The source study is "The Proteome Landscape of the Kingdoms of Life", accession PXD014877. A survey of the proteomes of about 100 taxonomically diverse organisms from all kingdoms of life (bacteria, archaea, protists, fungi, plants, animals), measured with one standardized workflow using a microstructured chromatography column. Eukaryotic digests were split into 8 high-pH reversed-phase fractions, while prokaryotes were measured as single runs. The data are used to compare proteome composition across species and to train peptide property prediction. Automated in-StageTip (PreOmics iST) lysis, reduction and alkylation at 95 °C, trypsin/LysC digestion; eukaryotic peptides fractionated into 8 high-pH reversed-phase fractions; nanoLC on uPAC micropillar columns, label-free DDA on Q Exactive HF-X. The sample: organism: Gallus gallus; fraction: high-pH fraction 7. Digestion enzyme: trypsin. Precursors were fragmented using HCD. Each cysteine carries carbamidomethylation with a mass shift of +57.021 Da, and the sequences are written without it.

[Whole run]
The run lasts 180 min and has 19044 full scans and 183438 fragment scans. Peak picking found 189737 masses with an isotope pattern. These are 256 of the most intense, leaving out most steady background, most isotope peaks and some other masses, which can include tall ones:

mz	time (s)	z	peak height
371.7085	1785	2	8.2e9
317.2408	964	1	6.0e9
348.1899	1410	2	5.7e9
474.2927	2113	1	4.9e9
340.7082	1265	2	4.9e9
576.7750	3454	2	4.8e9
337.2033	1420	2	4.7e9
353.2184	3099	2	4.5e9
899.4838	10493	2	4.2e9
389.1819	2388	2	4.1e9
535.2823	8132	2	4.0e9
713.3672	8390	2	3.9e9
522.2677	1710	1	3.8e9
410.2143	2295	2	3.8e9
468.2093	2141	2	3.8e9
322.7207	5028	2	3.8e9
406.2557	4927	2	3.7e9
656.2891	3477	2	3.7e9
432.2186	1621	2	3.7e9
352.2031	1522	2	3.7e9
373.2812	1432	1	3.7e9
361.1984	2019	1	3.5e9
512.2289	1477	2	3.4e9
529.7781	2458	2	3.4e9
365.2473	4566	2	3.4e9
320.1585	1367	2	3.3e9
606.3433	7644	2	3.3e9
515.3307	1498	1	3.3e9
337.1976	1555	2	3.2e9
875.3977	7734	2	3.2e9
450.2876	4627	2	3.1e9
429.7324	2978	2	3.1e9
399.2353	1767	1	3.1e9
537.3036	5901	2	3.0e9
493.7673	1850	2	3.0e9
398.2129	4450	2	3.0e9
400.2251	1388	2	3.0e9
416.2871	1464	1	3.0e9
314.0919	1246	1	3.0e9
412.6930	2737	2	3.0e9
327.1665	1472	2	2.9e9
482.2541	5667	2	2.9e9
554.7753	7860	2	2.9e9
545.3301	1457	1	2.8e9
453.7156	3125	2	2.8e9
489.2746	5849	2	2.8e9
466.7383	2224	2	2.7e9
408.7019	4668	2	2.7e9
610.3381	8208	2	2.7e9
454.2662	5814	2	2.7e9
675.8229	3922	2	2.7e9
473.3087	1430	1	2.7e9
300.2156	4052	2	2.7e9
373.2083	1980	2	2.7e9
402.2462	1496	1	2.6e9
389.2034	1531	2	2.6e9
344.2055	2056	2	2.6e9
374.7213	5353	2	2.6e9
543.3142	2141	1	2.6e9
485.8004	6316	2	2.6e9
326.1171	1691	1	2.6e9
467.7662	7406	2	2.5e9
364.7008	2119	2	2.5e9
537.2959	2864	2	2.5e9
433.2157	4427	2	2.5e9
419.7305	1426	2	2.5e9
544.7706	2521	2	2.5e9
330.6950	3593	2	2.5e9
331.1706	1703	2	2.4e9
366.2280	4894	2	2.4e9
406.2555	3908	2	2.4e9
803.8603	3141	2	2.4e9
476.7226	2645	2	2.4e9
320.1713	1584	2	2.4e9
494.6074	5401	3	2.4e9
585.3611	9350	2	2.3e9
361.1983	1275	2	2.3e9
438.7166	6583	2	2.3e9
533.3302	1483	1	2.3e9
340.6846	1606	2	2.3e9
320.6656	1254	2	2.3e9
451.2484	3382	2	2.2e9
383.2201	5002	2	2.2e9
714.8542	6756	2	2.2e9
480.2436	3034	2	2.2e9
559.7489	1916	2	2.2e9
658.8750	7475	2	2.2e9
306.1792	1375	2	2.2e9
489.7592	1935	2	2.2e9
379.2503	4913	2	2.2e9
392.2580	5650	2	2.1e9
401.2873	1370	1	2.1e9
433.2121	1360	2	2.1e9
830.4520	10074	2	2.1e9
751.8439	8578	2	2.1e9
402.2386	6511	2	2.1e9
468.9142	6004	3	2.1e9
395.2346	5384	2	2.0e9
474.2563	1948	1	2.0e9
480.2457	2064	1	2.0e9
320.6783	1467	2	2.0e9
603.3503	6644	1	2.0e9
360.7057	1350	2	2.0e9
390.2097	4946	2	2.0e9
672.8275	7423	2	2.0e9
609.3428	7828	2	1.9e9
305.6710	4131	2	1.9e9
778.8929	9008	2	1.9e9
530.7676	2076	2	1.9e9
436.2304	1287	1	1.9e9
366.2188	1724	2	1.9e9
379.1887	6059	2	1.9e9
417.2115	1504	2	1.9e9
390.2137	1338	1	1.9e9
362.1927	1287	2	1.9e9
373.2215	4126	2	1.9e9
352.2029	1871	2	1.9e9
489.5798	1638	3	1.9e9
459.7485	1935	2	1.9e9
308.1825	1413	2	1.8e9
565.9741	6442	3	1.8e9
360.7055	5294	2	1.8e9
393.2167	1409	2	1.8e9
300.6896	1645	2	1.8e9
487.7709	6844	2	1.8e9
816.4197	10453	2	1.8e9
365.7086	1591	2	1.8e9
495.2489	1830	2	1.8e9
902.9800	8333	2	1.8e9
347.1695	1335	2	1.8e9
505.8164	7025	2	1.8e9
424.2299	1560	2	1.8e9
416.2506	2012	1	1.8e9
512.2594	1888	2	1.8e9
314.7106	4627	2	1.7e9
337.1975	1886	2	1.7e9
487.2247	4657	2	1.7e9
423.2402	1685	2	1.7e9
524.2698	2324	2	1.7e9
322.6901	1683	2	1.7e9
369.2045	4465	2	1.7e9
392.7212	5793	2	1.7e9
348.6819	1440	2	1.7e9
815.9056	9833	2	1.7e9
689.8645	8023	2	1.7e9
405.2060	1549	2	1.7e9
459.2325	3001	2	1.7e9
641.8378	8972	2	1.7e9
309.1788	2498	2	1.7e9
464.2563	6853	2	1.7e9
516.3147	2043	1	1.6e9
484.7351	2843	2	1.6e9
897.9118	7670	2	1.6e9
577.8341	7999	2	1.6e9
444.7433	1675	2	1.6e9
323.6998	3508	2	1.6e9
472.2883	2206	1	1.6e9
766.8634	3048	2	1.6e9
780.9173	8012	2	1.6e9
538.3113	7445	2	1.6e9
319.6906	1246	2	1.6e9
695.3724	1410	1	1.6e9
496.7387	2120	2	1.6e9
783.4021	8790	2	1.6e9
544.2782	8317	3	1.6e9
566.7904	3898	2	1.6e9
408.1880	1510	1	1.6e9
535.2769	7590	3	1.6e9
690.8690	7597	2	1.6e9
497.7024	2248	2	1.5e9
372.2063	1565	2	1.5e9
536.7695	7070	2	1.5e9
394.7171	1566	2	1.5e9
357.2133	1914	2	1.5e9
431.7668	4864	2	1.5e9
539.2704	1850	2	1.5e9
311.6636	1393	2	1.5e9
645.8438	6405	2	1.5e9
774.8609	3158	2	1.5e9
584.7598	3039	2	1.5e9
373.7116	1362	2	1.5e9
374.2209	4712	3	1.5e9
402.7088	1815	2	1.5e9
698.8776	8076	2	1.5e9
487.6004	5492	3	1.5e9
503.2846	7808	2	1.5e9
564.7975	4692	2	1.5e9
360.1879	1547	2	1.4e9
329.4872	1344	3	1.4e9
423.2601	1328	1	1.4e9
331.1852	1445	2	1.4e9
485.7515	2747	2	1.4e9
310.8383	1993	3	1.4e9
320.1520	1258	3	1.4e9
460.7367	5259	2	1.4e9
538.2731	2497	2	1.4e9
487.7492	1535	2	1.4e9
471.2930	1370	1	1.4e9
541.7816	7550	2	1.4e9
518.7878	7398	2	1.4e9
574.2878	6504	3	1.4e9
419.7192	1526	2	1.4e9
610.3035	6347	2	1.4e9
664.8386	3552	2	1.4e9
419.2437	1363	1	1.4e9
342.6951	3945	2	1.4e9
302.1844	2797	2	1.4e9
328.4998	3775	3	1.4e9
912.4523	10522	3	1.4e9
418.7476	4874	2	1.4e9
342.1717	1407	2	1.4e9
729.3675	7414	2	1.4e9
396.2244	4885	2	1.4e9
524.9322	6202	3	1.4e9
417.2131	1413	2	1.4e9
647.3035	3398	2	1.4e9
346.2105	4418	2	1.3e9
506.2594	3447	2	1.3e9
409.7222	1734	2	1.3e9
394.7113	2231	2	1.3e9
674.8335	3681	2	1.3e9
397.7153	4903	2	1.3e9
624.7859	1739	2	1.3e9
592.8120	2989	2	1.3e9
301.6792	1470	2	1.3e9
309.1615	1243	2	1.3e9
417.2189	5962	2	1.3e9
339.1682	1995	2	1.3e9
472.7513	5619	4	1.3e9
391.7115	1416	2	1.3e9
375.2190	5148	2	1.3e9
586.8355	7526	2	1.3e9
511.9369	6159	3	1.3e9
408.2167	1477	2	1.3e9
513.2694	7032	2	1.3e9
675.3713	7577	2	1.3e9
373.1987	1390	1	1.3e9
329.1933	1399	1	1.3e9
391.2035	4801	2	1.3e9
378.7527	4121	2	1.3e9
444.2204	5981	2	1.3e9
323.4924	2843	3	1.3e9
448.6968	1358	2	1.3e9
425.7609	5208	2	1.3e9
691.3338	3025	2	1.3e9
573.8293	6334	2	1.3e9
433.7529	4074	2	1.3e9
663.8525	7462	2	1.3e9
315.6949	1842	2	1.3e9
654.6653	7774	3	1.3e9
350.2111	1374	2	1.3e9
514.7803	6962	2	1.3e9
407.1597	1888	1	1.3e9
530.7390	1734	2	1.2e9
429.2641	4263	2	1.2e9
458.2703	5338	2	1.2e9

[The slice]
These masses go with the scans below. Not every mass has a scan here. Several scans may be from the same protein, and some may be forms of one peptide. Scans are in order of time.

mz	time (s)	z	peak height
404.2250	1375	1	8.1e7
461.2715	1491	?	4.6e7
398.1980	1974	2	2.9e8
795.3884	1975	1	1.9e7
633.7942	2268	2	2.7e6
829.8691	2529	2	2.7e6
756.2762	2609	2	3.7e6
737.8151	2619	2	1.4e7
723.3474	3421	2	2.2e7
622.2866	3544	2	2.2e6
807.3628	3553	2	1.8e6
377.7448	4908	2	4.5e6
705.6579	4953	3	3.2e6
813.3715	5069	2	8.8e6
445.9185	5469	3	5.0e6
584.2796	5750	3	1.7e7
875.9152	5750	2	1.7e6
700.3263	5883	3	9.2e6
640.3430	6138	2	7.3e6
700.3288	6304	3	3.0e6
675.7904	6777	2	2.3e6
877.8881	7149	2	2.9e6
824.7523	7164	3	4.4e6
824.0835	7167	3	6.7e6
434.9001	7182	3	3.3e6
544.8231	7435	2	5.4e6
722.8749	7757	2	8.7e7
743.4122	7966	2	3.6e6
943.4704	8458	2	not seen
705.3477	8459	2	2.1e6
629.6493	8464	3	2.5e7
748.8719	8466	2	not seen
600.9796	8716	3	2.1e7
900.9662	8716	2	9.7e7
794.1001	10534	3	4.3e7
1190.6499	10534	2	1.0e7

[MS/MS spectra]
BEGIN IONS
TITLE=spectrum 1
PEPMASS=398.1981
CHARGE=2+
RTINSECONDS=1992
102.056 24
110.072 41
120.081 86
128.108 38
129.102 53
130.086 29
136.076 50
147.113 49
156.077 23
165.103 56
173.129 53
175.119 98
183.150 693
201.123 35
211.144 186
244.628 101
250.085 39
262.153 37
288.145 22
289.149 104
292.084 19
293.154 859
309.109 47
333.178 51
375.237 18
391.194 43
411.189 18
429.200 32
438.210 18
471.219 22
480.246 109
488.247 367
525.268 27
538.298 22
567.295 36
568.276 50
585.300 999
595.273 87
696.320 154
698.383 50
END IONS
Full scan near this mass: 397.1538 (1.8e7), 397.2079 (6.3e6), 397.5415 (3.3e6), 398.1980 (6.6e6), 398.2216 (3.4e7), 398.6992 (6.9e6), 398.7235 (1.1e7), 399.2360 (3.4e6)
Identified fragments:
y6 696.320
y4 480.246
y5 595.273
Imm-F 120.081
y1-H2O 129.102
a2 173.129
y3 333.178
y1 147.113
b2 201.123
y1-NH3 130.086
Imm-E 102.056
Match: VTDFGEK (prob. 90%)
Protein: Dynein heavy chain, cytosolic (DYNC1H1, F1NKL4)

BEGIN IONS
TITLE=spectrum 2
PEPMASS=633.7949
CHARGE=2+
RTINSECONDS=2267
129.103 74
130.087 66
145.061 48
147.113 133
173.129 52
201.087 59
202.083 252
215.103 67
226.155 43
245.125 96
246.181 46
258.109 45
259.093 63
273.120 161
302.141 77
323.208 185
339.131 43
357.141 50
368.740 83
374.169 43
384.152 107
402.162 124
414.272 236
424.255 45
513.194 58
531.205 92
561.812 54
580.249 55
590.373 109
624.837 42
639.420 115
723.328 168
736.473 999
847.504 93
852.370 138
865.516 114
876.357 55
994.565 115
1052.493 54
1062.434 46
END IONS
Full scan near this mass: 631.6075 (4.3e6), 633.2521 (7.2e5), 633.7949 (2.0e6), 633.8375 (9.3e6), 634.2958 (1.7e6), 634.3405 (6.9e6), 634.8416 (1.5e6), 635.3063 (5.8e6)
Identified fragments:
y7 723.328
y8 852.370
y3-NH3 302.141
b2 215.103
y10 1052.493
Match: VDSLESSETSGR (prob. 90%)
Protein: 5'-AMP-activated protein kinase beta-2 non-catalytic subunit transcript variant 2 (PRKAB2, Q156C7)
Likely interfering peptide: SGGAEEPPKPAVK, 2+, precursor 633.84. Ions: b2 145.061, y1 147.113, b3 202.083, y2 246.181, b4 273.120, b5 402.162, y4 414.272, b6 531.205, y6 639.420, y7 736.473, y8 865.516

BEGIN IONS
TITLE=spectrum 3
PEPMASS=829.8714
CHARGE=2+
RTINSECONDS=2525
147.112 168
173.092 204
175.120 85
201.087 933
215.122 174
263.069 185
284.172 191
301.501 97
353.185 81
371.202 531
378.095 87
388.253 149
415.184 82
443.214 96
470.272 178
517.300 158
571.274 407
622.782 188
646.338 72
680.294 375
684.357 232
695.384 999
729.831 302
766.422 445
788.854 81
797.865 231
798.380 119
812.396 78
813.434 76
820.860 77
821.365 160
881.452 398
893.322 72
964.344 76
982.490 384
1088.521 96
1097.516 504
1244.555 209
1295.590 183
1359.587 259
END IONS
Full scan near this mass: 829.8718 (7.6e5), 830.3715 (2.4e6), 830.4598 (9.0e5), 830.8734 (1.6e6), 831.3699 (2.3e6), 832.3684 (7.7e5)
Identified fragments:
y6 695.384
b2 201.087
y3 371.202
y10 1097.516
y7 766.422
y8 881.452
y9 982.490
y12 2+ 680.294
y13 2+ 729.831
y12 1359.587
prec-CH4SO 2+ 797.865
y11 1244.555
a2 173.092
y2 284.172
y11 2+ 622.782
int(DM[+15.9949]) 263.069
y12-CH4SO 1295.590
y4 470.272
y1 147.112
prec-NH3 2+ 821.365
int(DM[+15.9949]D) 378.095
b4 415.184
prec-H2O 2+ 820.860
b9 964.344
b8 893.322
Match: AEVDM[+15.9949]DTDAPQVSHK (prob. 99%)
Protein: Dynein heavy chain, cytosolic (DYNC1H1, F1NKL4)

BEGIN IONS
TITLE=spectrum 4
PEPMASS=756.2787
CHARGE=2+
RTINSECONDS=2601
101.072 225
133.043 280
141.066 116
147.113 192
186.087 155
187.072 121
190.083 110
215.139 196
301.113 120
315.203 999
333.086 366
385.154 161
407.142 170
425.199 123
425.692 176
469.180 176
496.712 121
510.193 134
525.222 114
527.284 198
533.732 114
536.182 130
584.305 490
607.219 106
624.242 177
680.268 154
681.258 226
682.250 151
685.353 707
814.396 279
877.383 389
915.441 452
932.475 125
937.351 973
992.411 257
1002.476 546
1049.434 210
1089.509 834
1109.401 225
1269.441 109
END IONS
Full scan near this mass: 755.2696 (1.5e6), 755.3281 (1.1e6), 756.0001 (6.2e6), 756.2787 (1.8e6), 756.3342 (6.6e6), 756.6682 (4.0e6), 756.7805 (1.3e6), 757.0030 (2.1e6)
Identified fragments:
y7 937.351
Imm-C(cam) 133.043
y9 1109.401
a2 215.139
y7 2+ 469.180
b3-H2O 385.154
y5 680.268
y10 1269.441
Match: ELCGDPCSCEER (prob. 90%)
Protein: Hexosyltransferase (B3GALNT2, A0A8V0Y610)

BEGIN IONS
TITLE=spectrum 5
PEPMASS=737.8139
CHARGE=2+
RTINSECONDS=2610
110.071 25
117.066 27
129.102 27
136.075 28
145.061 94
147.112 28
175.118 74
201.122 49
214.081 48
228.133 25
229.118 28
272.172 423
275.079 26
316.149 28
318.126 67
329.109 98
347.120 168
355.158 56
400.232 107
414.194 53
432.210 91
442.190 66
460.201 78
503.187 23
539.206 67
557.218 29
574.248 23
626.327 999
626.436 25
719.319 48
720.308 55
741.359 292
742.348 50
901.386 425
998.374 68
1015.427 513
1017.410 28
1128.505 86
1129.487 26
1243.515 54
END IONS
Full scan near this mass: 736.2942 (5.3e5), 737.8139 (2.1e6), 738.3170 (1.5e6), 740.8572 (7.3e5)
Identified fragments:
y5 626.327
y8 1015.427
y7 901.386
y2 272.172
y6 741.359
b4 347.120
y3 400.232
b4-H2O 329.109
b2 145.061
a5 432.210
y9 1128.505
b5 460.201
y1 175.118
b5-H2O 442.190
int(DL-CO) 201.122
b3-H2O 214.081
b6-NH3 557.218
int(SDL) 316.149
int(DL) 229.118
a2 117.066
int(NC) 275.079
int(LN) 228.133
b6 574.248
Match: GSSDLNCDPEQPR (prob. 99%)
Protein: General transcription factor 3C polypeptide 6 (GTF3C6, A0A8V0YNM7)

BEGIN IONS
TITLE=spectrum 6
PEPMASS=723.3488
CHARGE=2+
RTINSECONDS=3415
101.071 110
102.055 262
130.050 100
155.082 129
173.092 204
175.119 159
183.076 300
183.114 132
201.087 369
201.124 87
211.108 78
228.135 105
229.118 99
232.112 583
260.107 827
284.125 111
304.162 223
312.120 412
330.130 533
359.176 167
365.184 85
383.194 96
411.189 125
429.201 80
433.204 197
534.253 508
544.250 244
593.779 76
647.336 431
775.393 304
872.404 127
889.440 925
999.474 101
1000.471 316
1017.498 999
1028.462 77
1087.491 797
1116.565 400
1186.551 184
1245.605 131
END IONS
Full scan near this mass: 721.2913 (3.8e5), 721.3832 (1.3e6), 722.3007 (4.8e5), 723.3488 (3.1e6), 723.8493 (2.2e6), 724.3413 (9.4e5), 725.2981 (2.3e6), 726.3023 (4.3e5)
Identified fragments:
y8 1017.498
y7 889.440
b3 330.130
y4 534.253
y5 647.336
b3-H2O 312.120
y9 1116.565
b2 201.087
y8-NH3 1000.471
y6 775.393
b2-H2O 183.076
a1 102.055
y2 304.162
a2 173.092
y3 433.204
y1 175.119
y10 1245.605
y7-NH3 872.404
b4-H2O 411.189
Imm-Q 101.071
int(VQ) 228.135
int(EV) 229.118
int(EV-CO) 201.124
b4 429.201
int(EV-H2O) 211.108
Match: EAEVQNQLTEER (prob. 99%)
Protein: G2 and S-phase expressed 1 (GTSE1, A0A8V0Y554)

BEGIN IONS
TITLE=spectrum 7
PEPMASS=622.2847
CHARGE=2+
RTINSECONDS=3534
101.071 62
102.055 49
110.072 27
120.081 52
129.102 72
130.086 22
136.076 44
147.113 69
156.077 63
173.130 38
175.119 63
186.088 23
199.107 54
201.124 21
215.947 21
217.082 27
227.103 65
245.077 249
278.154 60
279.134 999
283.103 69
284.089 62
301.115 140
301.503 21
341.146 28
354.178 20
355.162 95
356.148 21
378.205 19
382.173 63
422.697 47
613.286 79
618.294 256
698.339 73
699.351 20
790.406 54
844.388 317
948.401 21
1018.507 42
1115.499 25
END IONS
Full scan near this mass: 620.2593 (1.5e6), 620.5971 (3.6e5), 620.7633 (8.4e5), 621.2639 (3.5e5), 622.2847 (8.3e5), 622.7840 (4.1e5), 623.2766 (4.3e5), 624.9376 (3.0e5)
Identified fragments:
y7 844.388
y5 618.294
b3 301.115
int(EPQ) 355.162
prec-H2O 2+ 613.286
y1-H2O 129.102
y1 147.113
b3-H2O 283.103
b4-H2O 382.173
a1 101.071
b3-NH3 284.089
y2 278.154
Imm-E 102.055
y7 2+ 422.697
int(PQD) 341.146
y10 1115.499
b2 186.088
y1-NH3 130.086
b9-H2O 948.401
Match: QGDVPEPQDMK (prob. 99%)
Protein: Dynein heavy chain, cytosolic (DYNC1H1, F1NKL4)

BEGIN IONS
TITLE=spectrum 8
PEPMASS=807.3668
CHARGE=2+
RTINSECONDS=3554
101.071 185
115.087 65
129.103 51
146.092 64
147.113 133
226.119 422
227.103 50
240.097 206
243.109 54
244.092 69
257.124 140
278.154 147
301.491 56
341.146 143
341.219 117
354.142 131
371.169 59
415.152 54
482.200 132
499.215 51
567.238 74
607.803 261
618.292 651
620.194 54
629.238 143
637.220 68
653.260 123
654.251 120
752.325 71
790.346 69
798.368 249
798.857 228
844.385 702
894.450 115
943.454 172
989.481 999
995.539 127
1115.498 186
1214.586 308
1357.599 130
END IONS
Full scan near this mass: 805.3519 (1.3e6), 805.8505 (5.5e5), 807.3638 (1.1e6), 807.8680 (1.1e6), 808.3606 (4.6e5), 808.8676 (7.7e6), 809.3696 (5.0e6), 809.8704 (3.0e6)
Relative to scan 7, the neutral mass is about 370.16 Da heavier. Recurring here: scan 7's y1, y2, y5, y7 and y10.
Identified fragments:
y7 844.385
y5 618.292
int(PQ) 226.119
prec-H2O 2+ 798.368
prec-NH3 2+ 798.857
b2-NH3 240.097
y10 1115.498
a1 101.071
y8 943.454
y2 278.154
int(PQD) 341.146
b2 257.124
y1 147.113
b4-NH3 482.200
b3-NH3 354.142
y12 1357.599
b6-H2O 653.260
b6-NH3 654.251
int(PEPQD) 567.238
b7-H2O 752.325
int(QD) 244.092
b3 371.169
int(QN) 243.109
y1-H2O 129.103
int(PE) 227.103
Match: QQNQGDVPEPQDMK (prob. 99%)
Protein: Dynein heavy chain, cytosolic (DYNC1H1, F1NKL4)

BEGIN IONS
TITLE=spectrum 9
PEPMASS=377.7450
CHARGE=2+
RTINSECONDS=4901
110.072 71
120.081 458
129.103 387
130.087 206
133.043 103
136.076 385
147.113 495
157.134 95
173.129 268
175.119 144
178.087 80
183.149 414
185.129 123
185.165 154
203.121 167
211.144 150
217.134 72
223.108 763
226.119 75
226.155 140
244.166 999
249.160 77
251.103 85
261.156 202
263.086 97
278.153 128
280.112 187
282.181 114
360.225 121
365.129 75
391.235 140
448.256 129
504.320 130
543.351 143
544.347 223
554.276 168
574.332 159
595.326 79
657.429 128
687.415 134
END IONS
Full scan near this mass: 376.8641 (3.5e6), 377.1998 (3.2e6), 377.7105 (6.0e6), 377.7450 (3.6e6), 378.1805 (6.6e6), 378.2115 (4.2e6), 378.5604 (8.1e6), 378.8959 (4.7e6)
Identified fragments:
y1 147.113
a2 183.149
y1-H2O 129.103
y5 544.347
y1-NH3 130.087
y2 261.156
b2 211.144
y6 657.429
y3 360.225
b3 282.181
Match: PLAIVNK (prob. 99%)
Protein: Dynein heavy chain, cytosolic (DYNC1H1, F1NKL4)

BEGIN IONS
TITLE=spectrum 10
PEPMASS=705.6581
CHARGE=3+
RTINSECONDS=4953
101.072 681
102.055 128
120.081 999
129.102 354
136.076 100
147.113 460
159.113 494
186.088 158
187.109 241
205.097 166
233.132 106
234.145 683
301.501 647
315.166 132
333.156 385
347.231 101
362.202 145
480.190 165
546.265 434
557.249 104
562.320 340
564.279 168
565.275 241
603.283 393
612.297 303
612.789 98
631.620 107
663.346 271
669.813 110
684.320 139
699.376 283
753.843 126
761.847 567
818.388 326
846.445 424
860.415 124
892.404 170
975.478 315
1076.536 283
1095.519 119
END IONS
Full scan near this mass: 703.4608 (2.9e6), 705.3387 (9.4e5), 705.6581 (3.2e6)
Identified fragments:
Imm-F 120.081
y2 234.145
Imm-Q 101.072
y13 2+ 761.847
y1 147.113
y7 846.445
y10-H2O 2+ 603.283
b3 333.156
y1-H2O 129.102
y5 562.320
y14 2+ 818.388
y8 975.478
y10 2+ 612.297
y6 699.376
y9 1076.536
b8 892.404
b2 205.097
b4 480.190
int(GQ) 186.088
Imm-E 102.055
y3 347.231
Match: FGQM[+15.9949]LGQNM[+15.9949]TEFHSQISK (prob. 99%)
Protein: Dynein heavy chain, cytosolic (DYNC1H1, F1NKL4)

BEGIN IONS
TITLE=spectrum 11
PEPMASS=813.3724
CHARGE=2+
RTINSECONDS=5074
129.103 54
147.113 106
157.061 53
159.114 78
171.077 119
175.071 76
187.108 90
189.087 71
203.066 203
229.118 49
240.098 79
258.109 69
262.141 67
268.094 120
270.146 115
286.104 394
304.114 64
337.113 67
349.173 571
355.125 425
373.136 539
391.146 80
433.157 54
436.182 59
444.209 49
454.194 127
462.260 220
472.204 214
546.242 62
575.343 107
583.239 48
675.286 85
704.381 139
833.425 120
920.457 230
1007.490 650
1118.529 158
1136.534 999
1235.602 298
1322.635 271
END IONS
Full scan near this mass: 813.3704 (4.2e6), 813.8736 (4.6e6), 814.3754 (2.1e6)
Identified fragments:
y10 1136.534
y9 1007.490
y3 349.173
b4-H2O 373.136
b3-H2O 286.104
y11 1235.602
y12 1322.635
y8 920.457
y4 462.260
b5-H2O 472.204
b2 203.066
y10-H2O 1118.529
y6 704.381
y7 833.425
int(ST-H2O) 171.077
y5 575.343
y1 147.113
int(SV) 187.108
b4 391.146
int(SV-CO) 159.114
a2 175.071
int(ST) 189.087
y2 262.141
b3 304.114
int(ESSE) 433.157
y1-H2O 129.103
int(VE) 229.118
Match: DSTSVESSEELISDK (prob. 99%)
Protein: G2 and S-phase expressed 1 (GTSE1, A0A8V0Y554)

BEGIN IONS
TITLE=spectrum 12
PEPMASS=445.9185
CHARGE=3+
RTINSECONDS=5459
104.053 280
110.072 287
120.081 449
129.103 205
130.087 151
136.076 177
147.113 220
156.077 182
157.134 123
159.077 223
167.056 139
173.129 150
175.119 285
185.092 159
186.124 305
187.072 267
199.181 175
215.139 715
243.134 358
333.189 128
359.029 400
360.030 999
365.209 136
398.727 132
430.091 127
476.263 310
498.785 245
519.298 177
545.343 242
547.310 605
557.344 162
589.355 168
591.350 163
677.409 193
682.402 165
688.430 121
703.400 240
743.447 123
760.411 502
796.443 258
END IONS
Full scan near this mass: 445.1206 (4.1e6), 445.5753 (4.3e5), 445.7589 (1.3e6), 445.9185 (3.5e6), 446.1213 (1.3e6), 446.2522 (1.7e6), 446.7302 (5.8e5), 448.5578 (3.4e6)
Identified fragments:
a2 215.139
y10 2+ 547.310
b2 243.134
Imm-H 110.072
y1 175.119
y7 796.443
y9 2+ 498.785
y5 545.343
y6 682.402
y10 3+ 365.209
y7 2+ 398.727
y3 333.189
Match: IEPSINHVLSAR (prob. 99%)
Protein: BUB1 mitotic checkpoint serine/threonine kinase B (BUB1B, A0A8V0ZYE8)

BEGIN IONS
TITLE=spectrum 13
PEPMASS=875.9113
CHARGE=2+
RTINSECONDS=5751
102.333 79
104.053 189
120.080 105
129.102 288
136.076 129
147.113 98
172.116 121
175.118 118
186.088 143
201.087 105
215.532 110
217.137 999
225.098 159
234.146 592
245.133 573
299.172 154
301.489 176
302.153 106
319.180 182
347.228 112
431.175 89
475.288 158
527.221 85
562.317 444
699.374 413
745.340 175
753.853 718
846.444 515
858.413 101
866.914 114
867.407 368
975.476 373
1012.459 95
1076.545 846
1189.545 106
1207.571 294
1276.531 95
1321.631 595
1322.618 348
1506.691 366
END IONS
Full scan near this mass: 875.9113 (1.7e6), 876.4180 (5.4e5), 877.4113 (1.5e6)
Compared with scan 10, the neutral mass is about 364.14 Da lighter. Recurring here: that scan's y1, y2, y3, y5, y6, y7, y8 and y9.
Identified fragments:
a2 217.137
y9 1076.545
y13 2+ 753.853
y11 1321.631
y2 234.146
b2 245.133
y7 846.444
y5 562.317
y6 699.374
y8 975.476
prec-NH3 2+ 867.407
y13 1506.691
y10 1207.571
y1-H2O 129.102
Imm-M 104.053
y13-NH3 2+ 745.340
int(HS) 225.098
y4 475.288
int(LGQ) 299.172
int(GQ) 186.088
prec-H2O 2+ 866.914
y3 347.228
b3 302.153
y10-H2O 1189.545
Imm-F 120.080
y1 147.113
b11 1276.531
b5-NH3 527.221
Match: MLGQNMTEFHSQISK (prob. 90%)
Protein: Dynein heavy chain, cytosolic (DYNC1H1, F1NKL4)

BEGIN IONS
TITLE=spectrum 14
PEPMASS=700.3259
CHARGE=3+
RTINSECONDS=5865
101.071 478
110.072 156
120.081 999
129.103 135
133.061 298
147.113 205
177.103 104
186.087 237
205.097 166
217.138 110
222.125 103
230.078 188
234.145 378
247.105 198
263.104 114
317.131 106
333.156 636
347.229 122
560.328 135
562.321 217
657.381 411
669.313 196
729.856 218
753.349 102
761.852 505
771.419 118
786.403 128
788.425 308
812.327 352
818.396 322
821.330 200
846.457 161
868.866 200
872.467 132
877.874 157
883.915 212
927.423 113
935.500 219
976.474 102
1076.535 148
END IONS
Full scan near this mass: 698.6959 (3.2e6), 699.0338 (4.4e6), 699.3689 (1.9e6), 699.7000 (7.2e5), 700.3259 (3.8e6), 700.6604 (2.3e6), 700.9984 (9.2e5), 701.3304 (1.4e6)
Relative to scan 10, this peptide measures about 16.00 Da lighter. Recurring here: that scan's y1, y2, y3, y5, y7, y9, y13 2+ and y14 2+.
Identified fragments:
Imm-F 120.081
b3 333.156
y13 2+ 761.852
Imm-Q 101.071
y2 234.145
y14 2+ 818.396
int(GQ) 186.087
y13-CH4SO 2+ 729.856
y5 562.321
y15 2+ 883.915
y1 147.113
y11 2+ 669.313
b2 205.097
y7 846.457
Imm-H 110.072
y9 1076.535
y1-H2O 129.103
y3 347.229
int(GQM) 317.131
a2 177.103
Match: FGQMLGQNM[+15.9949]TEFHSQISK (prob. 99%)
Protein: Dynein heavy chain, cytosolic (DYNC1H1, F1NKL4)

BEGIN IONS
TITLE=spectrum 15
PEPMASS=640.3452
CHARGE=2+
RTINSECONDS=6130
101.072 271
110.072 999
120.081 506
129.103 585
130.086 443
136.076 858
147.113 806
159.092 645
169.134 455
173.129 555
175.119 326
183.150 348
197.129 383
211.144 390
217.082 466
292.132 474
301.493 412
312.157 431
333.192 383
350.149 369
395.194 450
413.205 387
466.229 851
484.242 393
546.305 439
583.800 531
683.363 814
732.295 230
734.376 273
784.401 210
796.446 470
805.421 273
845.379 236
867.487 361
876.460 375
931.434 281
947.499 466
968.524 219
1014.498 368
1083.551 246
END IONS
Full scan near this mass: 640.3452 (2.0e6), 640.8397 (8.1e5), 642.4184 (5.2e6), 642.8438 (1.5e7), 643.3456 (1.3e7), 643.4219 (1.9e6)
Identified fragments:
Imm-H 110.072
b5-H2O 466.229
y6 683.363
y1 147.113
Imm-W 159.092
y1-H2O 129.103
y11 2+ 583.800
y7 796.446
int(DT) 217.082
b10 947.499
y1-NH3 130.086
y5 546.305
b5 484.242
int(PL) 211.144
y2 333.192
b9 876.460
int(PL-CO) 183.150
b7 734.376
b8 805.421
Match: LGDTPLHAAAWK (prob. 99%)
Protein: Osteoclast-stimulating factor 1 (ostf1, Q6TGW5, Danio rerio)

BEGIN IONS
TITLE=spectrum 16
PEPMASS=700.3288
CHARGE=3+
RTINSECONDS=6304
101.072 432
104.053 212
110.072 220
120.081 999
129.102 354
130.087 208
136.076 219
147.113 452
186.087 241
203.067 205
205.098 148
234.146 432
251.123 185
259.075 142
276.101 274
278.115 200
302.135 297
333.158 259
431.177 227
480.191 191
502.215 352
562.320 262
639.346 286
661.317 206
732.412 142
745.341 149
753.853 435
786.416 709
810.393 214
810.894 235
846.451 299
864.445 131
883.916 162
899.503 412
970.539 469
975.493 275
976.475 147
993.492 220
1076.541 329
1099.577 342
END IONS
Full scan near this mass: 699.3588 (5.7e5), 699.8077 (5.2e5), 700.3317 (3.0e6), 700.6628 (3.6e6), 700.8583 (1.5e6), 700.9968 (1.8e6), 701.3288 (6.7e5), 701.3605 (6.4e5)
The same precursor as scan 14, but 7 min later. A modification may sit on another residue here, which would move the fragments between the two sites. Shared peaks include scan 14's b2, b3, y1, y2, y5, y7, y9 and y15 2+.
Identified fragments:
Imm-F 120.081
y1 147.113
y13 2+ 753.853
y2 234.146
Imm-Q 101.072
y1-H2O 129.102
y9 1076.541
y7 846.451
y8 975.493
int(QM[+15.9949]) 276.101
y5 562.320
b3 333.158
int(GQ) 186.087
y14 2+ M+1 810.894
Imm-H 110.072
y14 2+ 810.393
Imm-M 104.053
y1-NH3 130.087
y11 2+ 661.317
b4 480.191
y15 2+ 883.916
y13-NH3 2+ 745.341
b2 205.098
Match: FGQM[+15.9949]LGQNMTEFHSQISK (prob. 99%)
Protein: Dynein heavy chain, cytosolic (DYNC1H1, F1NKL4)

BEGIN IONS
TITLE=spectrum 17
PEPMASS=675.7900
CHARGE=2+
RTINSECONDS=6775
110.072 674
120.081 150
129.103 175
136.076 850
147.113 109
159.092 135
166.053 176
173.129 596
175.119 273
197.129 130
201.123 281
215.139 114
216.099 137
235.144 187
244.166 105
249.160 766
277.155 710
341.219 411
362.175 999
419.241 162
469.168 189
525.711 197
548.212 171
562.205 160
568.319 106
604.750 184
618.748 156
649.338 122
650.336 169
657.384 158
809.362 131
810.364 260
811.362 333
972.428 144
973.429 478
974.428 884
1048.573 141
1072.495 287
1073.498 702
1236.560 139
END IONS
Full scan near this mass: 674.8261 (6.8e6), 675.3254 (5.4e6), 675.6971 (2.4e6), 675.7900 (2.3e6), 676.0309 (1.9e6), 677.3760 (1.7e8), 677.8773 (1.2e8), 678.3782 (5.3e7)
Identified fragments: nothing assigned
Match: no peptide assigned

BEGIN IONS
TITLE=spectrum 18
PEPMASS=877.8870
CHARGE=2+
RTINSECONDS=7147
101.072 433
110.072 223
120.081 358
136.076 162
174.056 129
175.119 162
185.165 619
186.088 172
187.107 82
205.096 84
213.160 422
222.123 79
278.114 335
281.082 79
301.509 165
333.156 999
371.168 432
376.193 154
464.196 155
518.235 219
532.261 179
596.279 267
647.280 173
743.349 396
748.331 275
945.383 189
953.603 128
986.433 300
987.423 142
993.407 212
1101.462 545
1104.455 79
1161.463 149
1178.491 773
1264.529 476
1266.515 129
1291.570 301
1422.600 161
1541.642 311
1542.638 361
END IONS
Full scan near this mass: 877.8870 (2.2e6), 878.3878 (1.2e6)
Identified fragments:
b3 333.156
y10 1178.491
Imm-Q 101.072
y3 371.168
Imm-F 120.081
y11 1291.570
y6 748.331
Imm-H 110.072
y4 518.235
y8 993.407
y5 647.280
int(GQ) 186.088
y12 1422.600
b4 464.196
y10-NH3 1161.463
b2 205.096
y9-NH3 1104.455
Match: FGQMLGQNMTEFHSQ (prob. 99%)
Protein: Dynein heavy chain, cytosolic (DYNC1H1, F1NKL4)

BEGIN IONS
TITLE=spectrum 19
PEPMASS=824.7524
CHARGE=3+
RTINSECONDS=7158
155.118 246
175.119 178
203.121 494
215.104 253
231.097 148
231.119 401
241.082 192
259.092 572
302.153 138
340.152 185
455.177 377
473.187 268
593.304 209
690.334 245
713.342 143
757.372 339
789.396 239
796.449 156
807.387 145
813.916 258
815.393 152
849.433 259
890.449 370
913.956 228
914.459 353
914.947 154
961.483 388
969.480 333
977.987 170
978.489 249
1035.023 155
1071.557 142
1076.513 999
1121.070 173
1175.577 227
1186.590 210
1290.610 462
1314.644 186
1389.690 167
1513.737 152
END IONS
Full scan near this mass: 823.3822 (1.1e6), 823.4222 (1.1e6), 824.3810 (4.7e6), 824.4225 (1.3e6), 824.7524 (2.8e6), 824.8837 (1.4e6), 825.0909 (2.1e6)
Identified fragments:
a2 203.121
b2 231.119
y17 2+ M+1 914.459
y14 2+ 757.372
y18-NH3 2+ 969.480
y16 2+ 849.433
y15 2+ 813.916
y18 2+ M+1 978.489
y17 2+ 913.956
y11 1186.590
y12 1314.644
y1 175.119
y18 2+ 977.987
y7 796.449
y14 1513.737
y13-NH3 2+ 713.342
y10 1071.557
b3 302.153
Match: VMATLQEALAQQDTSSHTAAQLR at M+2 (prob. 95%)
Protein: BUB1 mitotic checkpoint serine/threonine kinase B (BUB1B, A0A8V0ZYE8)

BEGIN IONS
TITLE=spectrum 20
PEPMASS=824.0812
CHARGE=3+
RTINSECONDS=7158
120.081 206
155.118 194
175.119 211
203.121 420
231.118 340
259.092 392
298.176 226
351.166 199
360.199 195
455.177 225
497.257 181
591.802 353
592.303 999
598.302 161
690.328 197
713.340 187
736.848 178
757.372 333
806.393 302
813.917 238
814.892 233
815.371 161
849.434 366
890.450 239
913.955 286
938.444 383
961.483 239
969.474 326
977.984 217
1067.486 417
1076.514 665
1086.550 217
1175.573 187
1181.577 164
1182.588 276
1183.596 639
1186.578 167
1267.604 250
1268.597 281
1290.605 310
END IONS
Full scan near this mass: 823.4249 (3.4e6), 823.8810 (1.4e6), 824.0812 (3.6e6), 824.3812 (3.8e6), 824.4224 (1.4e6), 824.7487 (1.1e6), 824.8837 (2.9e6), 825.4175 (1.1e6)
Identified fragments:
a2 203.121
y16 2+ 849.434
b2 231.118
y14 2+ 757.372
y18-NH3 2+ 969.474
y17 2+ 913.955
y15 2+ 813.917
y18 2+ 977.984
y1 175.119
y13-NH3 2+ 713.340
y11 1186.578
Match: VMATLQEALAQQDTSSHTAAQLR (prob. 90%)
Protein: BUB1 mitotic checkpoint serine/threonine kinase B (BUB1B, A0A8V0ZYE8)

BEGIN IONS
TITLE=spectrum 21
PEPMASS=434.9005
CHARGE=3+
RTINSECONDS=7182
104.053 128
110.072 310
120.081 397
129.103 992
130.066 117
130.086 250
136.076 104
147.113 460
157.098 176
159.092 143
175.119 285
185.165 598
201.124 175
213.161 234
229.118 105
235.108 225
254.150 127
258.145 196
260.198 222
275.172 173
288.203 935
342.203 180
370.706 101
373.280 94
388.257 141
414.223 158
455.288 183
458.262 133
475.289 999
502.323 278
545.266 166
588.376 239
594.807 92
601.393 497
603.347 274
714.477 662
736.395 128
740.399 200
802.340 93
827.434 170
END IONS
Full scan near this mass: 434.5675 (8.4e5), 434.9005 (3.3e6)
Identified fragments:
y2 288.203
a2 185.165
Imm-F 120.081
Imm-H 110.072
y1 175.119
y5 603.347
b2 213.161
y6 740.399
int(LDL) 342.203
y7 827.434
y9 2+ 545.266
y7 2+ 414.223
y6 2+ 370.706
y10 2+ 594.807
Match: IVDFSHSLDLR at M+1 (prob. 99%)
Protein: BUB1 mitotic checkpoint serine/threonine kinase B (BUB1B, A0A8V0ZYE8)

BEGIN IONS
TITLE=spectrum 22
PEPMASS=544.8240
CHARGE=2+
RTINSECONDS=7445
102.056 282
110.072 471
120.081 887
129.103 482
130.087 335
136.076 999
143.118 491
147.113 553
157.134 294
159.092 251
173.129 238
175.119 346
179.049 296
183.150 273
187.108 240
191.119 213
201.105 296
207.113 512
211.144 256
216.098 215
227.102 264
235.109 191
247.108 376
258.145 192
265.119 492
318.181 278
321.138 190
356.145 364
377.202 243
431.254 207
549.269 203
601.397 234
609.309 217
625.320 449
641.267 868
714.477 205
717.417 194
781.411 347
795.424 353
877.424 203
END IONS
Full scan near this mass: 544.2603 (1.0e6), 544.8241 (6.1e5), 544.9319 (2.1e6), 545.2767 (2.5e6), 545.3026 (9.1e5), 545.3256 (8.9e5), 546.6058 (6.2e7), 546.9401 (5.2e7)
Identified fragments:
y1 147.113
y1-H2O 129.103
y1-NH3 130.087
Imm-E 102.056
y5 601.397
y7 2+ 431.254
y6 714.477
Match: INM[+15.9949]LVIELK (prob. 70%)
Protein: Dynein heavy chain, cytosolic (DYNC1H1, F1NKL4), if the peptide is right

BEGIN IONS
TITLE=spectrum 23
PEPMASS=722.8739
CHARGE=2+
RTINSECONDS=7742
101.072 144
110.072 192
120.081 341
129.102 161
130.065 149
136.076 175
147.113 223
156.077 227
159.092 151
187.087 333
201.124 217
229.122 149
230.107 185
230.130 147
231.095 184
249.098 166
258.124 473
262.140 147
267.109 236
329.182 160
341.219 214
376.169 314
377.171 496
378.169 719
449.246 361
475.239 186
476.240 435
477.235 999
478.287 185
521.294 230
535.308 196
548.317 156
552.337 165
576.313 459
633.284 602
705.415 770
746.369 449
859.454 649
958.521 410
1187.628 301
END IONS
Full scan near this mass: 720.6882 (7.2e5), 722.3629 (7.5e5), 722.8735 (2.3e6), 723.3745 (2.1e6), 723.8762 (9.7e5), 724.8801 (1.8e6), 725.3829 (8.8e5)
Identified fragments:
y8 859.454
y6 633.284
y3 377.171
b2 258.124
y7 746.369
y9 958.521
y11 1187.628
y1 147.113
int(QVL) 341.219
y1-H2O 129.102
int(TQV) 329.182
Imm-W 159.092
a2 230.130
y2 262.140
Imm-Q 101.072
Match: AWTQVLLGQADDK (prob. 99%)
Protein: Dynein heavy chain, cytosolic (DYNC1H1, F1NKL4)

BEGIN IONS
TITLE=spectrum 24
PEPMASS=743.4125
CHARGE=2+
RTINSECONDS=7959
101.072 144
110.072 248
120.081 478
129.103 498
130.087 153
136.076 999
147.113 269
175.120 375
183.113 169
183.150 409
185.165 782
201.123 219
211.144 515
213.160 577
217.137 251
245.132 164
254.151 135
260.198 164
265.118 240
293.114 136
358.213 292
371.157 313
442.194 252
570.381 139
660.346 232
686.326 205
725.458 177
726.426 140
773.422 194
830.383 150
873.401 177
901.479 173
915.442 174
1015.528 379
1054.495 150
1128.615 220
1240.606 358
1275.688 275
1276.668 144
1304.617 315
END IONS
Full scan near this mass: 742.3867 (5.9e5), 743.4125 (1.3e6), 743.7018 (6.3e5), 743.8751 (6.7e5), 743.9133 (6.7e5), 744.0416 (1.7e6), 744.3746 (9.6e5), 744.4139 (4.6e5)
Identified fragments:
b2 211.144
Imm-F 120.081
a2 183.150
y9 1015.528
y1 175.120
b3 358.213
y11 1275.688
y6 660.346
y10 1128.615
y7 773.422
y8 901.479
Imm-Q 101.072
Match: PLFLNQLQSGVNR (prob. 99%)
Protein: Dynein heavy chain, cytosolic (DYNC1H1, F1NKL4)

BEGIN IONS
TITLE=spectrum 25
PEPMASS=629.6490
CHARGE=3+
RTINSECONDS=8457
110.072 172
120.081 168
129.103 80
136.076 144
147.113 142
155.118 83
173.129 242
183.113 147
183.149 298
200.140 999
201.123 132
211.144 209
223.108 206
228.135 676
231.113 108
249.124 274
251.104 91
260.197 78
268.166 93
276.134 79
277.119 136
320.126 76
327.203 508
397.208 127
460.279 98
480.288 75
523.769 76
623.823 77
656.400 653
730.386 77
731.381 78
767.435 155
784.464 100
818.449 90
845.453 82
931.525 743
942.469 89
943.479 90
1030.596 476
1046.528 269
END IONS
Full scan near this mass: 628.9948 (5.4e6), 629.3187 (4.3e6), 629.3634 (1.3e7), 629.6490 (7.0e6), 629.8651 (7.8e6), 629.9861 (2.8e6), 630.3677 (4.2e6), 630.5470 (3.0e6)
Identified fragments:
a2 249.124
y9 1046.528
Imm-H 110.072
Imm-F 120.081
Imm-Y 136.076
y1 147.113
b2 277.119
prec 2+ 943.479
y8-NH3 942.469
y7 845.453
y1-H2O 129.103
y2 260.197
y11 2+ 623.823
y9 2+ 523.769
y4 480.288
Match: EFISYSISNDIHYGIK at M+1 (prob. 90%)
Protein: Dynein heavy chain, cytosolic (DYNC1H1, F1NKL4)

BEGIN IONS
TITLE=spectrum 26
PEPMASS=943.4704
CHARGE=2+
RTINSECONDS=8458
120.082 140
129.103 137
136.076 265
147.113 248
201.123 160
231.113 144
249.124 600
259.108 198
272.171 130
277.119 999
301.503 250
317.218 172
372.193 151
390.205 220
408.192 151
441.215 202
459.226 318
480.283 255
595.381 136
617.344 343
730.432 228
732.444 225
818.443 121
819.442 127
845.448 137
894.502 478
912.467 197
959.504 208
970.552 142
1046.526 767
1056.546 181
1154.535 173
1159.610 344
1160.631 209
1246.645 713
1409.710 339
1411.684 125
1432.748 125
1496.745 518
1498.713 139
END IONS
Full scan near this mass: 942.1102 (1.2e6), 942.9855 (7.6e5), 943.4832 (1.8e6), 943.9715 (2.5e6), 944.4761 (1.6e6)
Identified fragments:
b2 277.119
y9 1046.526
y11 1246.645
a2 249.124
y13 1496.745
y10 1159.610
y5 617.344
y12 1409.710
b4-H2O 459.226
Imm-Y 136.076
y4 480.283
y1 147.113
y6 730.432
b3 390.205
y8 959.504
b2-H2O 259.108
y3 317.218
int(IS) 201.123
b3-H2O 372.193
Imm-F 120.082
y1-H2O 129.103
y7 845.448
Match: EFISYSISNDIHYGIK (prob. 99%)
Protein: Dynein heavy chain, cytosolic (DYNC1H1, F1NKL4)

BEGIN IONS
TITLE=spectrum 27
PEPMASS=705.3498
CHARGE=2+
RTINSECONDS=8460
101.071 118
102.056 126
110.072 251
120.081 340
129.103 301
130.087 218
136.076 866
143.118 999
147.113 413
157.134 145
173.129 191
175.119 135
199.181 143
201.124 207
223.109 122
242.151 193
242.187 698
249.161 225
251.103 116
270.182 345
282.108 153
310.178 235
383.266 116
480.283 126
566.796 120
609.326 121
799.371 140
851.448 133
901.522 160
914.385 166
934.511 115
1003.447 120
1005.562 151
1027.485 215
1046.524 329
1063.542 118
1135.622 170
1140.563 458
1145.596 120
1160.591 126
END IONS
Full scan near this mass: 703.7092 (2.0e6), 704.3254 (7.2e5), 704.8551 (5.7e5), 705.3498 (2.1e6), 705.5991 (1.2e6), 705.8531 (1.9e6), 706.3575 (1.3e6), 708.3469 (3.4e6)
Against scan 26, the neutral mass is about 476.24 Da lighter. Recurring here: that scan's y1, y4 and y9.
Identified fragments:
Imm-Y 136.076
y2-H2O 242.187
y1 147.113
y9 1046.524
y1-H2O 129.103
Imm-H 110.072
y1-NH3 130.087
y4 480.283
a2 223.109
b2 251.103
Match: YSISNDIHYGIK (prob. 60%)
Protein: Dynein heavy chain, cytosolic (DYNC1H1, F1NKL4), if the peptide is right

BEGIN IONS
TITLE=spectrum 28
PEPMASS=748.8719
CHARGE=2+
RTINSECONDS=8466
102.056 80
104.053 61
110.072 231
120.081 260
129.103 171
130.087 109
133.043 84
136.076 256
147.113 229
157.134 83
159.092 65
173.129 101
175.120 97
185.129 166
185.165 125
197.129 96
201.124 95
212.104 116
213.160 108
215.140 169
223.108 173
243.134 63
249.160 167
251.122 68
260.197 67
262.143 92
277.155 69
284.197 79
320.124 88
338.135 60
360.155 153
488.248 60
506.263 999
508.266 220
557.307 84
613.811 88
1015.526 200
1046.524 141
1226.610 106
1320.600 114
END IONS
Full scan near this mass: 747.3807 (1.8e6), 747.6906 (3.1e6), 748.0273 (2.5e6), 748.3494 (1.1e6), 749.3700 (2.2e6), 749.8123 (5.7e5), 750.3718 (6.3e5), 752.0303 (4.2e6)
Identified fragments:
Imm-Y 136.076
Imm-H 110.072
y1 147.113
a2 223.108
y1-H2O 129.103
y9 1046.524
y1-NH3 130.087
b3-H2O 320.124
y2 260.197
b3 338.135
Match: SYSISNDIHYGIK (prob. 85%)
Protein: Dynein heavy chain, cytosolic (DYNC1H1, F1NKL4)

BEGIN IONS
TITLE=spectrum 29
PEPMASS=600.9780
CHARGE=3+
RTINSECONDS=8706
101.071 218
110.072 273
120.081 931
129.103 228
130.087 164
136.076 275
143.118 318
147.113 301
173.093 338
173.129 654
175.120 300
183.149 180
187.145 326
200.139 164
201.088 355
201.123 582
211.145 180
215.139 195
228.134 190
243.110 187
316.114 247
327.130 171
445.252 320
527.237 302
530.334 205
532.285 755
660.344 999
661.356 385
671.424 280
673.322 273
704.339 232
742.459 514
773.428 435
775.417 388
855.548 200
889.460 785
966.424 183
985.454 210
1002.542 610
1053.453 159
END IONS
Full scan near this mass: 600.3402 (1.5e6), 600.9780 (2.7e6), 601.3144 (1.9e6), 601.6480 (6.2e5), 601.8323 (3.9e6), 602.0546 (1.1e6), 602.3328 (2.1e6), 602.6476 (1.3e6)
Relative to scan 24, the neutral mass is about 315.10 Da heavier. Recurring here: scan 24's y1, y6 and y7. Moved by the same mass: scan 24's b3 to 673.322 (b6 here).
Identified fragments:
y6 660.344
Imm-F 120.081
y5 532.285
y7 773.428
b2 201.088
a2 173.093
y4 445.252
y1 175.120
b6 673.322
b3 316.114
Imm-Q 101.071
Match: AEDPLFLNQLQSGVNR (prob. 99%)
Protein: Dynein heavy chain, cytosolic (DYNC1H1, F1NKL4)

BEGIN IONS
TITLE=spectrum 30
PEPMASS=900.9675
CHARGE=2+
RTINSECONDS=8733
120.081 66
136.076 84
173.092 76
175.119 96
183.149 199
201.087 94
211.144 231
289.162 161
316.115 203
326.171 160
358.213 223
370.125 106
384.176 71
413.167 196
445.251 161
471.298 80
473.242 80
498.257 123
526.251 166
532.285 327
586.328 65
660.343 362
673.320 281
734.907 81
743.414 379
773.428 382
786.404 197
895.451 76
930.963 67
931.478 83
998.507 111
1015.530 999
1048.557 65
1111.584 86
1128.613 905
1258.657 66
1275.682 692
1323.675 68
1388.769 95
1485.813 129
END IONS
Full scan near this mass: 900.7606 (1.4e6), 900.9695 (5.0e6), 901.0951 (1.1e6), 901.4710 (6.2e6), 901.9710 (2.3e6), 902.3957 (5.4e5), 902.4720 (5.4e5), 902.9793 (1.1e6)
The same neutral mass as scan 29, at another charge and at about the same time. The peaks in common include that scan's b2, b3, b6, y1, y4, y5, y6 and y7.
Identified fragments:
y9 1015.530
y10 1128.613
y11 1275.682
y7 773.428
y13 2+ 743.414
y6 660.343
y5 532.285
b6 673.320
int(PL) 211.144
int(PLF) 358.213
b3 316.115
int(PL-CO) 183.149
b7 786.404
b4 413.167
b5 526.251
y4 445.251
y2 289.162
int(DPL) 326.171
y13 1485.813
a5 498.257
y9-NH3 998.507
y1 175.119
y12 1388.769
b2 201.087
y10-NH3 1111.584
y13-NH3 2+ 734.907
int(PLFL) 471.298
int(DPLF) 473.242
a2 173.092
y11-NH3 1258.657
Imm-F 120.081
Match: AEDPLFLNQLQSGVNR (prob. 99%)
Protein: Dynein heavy chain, cytosolic (DYNC1H1, F1NKL4)

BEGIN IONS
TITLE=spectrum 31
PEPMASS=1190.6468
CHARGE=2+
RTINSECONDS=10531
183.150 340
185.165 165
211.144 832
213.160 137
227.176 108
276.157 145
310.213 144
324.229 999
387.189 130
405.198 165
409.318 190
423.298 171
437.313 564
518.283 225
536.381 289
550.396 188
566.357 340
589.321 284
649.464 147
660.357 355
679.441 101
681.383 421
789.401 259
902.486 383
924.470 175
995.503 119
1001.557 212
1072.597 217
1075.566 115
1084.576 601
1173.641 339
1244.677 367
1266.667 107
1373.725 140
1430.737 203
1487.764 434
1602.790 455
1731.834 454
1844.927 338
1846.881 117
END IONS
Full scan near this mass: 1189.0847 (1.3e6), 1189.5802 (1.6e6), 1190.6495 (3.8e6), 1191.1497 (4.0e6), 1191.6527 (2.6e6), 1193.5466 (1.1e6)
Identified fragments:
int(PLL) 324.229
int(PL) 211.144
y21 2+ 1084.576
int(PLLL) 437.313
y16 1602.790
y17 1731.834
y15 1487.764
int(PLLLED) 681.383
y8 902.486
y12 1244.677
y6 660.357
int(PLLLE) 566.357
int(PL-CO) 183.150
y11 1173.641
y18 1844.927
b5 536.381
y5 589.321
y7 789.401
y4 518.283
y10 1072.597
y9 1001.557
y14 1430.737
b4 423.298
a2 185.165
y3 405.198
b6 649.464
y2 276.157
b3 310.213
y13 1373.725
b2 213.160
y3-H2O 387.189
y21-H2O 2+ 1075.566
int(LL) 227.176
Match: LVPLLLEDGGEATAVLEAALEEK (prob. 99%)
Protein: Dynein heavy chain, cytosolic (DYNC1H1, F1NKL4)

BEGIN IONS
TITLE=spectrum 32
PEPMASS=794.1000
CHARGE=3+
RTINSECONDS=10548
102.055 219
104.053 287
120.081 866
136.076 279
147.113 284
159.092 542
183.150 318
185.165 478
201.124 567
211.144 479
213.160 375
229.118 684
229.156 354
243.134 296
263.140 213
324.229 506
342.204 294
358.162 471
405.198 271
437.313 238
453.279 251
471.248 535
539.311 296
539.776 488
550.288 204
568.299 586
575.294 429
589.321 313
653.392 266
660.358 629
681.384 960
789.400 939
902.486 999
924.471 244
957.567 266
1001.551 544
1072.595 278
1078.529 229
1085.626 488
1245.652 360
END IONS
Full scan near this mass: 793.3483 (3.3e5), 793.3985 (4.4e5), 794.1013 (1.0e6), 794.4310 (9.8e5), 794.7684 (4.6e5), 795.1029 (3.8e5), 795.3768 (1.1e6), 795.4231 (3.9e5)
Same neutral mass as scan 31, in a different charge state and at about the same time. Recurring here: scan 31's b2, y3, y5, y6, y7, y8, y9 and y10.
Identified fragments:
y8 902.486
int(PLLLED) 681.384
y7 789.400
y6 660.358
y9 1001.551
int(LLED) 471.248
int(PLL) 324.229
a2 185.165
int(LED) 358.162
b2 213.160
y5 589.321
int(VLE) 342.204
y1 147.113
y10 1072.595
y3 405.198
int(PLLL) 437.313
Imm-E 102.055
Match: LVPLLLEDGGEATAVLEAALEEK (prob. 90%)
Protein: Dynein heavy chain, cytosolic (DYNC1H1, F1NKL4)

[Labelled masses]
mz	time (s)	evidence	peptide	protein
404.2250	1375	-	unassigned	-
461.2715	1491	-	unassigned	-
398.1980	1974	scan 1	VTDFGEK	DYNC1H1
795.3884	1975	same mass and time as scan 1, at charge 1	VTDFGEK	DYNC1H1
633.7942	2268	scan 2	VDSLESSETSGR	PRKAB2
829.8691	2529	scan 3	AEVDM[+15.9949]DTDAPQVSHK	DYNC1H1
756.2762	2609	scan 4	ELCGDPCSCEER	B3GALNT2
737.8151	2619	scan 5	GSSDLNCDPEQPR	GTF3C6
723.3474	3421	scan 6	EAEVQNQLTEER	GTSE1
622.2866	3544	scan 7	QGDVPEPQDMK	DYNC1H1
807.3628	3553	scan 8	QQNQGDVPEPQDMK	DYNC1H1
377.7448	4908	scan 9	PLAIVNK	DYNC1H1
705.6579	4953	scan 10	FGQM[+15.9949]LGQNM[+15.9949]TEFHSQISK	DYNC1H1
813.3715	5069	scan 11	DSTSVESSEELISDK	GTSE1
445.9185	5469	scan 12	IEPSINHVLSAR	BUB1B
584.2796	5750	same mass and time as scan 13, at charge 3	MLGQNMTEFHSQISK	DYNC1H1
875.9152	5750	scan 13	MLGQNMTEFHSQISK	DYNC1H1
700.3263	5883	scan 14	FGQMLGQNM[+15.9949]TEFHSQISK	DYNC1H1
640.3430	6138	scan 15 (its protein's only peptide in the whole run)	LGDTPLHAAAWK	ostf1 (rests on one peptide)
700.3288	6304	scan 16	FGQM[+15.9949]LGQNMTEFHSQISK	DYNC1H1
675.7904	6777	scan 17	unassigned	-
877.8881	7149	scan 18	FGQMLGQNMTEFHSQ	DYNC1H1
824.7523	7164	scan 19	VMATLQEALAQQDTSSHTAAQLR at M+2	BUB1B
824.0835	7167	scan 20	VMATLQEALAQQDTSSHTAAQLR	BUB1B
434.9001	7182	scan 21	IVDFSHSLDLR at M+1	BUB1B
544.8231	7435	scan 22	INM[+15.9949]LVIELK (uncertain)	DYNC1H1, if the peptide is right
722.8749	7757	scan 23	AWTQVLLGQADDK	DYNC1H1
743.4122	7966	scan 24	PLFLNQLQSGVNR	DYNC1H1
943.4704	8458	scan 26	EFISYSISNDIHYGIK	DYNC1H1
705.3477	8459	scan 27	YSISNDIHYGIK (uncertain)	DYNC1H1, if the peptide is right
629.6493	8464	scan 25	EFISYSISNDIHYGIK at M+1	DYNC1H1
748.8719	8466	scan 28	SYSISNDIHYGIK	DYNC1H1
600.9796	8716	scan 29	AEDPLFLNQLQSGVNR	DYNC1H1
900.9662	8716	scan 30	AEDPLFLNQLQSGVNR	DYNC1H1
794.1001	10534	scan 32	LVPLLLEDGGEATAVLEAALEEK	DYNC1H1
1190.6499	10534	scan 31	LVPLLLEDGGEATAVLEAALEEK	DYNC1H1

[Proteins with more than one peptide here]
- Scans 1, 3, 7, 8, 9, 10, 13, 14, 16, 18, 23, 24, 25, 26, 28, 29, 30, 31 and 32: 14 peptides of Dynein heavy chain, cytosolic (DYNC1H1, F1NKL4). These scans cover residues 43-65, 103-118, 235-257, 499-512, 767-773, 927-954 and 1137-1154 of its 4652 residues. Scans 22 and 27 may belong here too.
- Scans 6 and 11: 2 peptides of G2 and S-phase expressed 1 (GTSE1, A0A8V0Y554). These scans cover residues 269-283 and 637-648 of its 726 residues.
- Scans 12, 19, 20 and 21: 3 peptides of BUB1 mitotic checkpoint serine/threonine kinase B (BUB1B, A0A8V0ZYE8). These scans cover residues 24-46, 343-354 and 952-962 of its 1090 residues.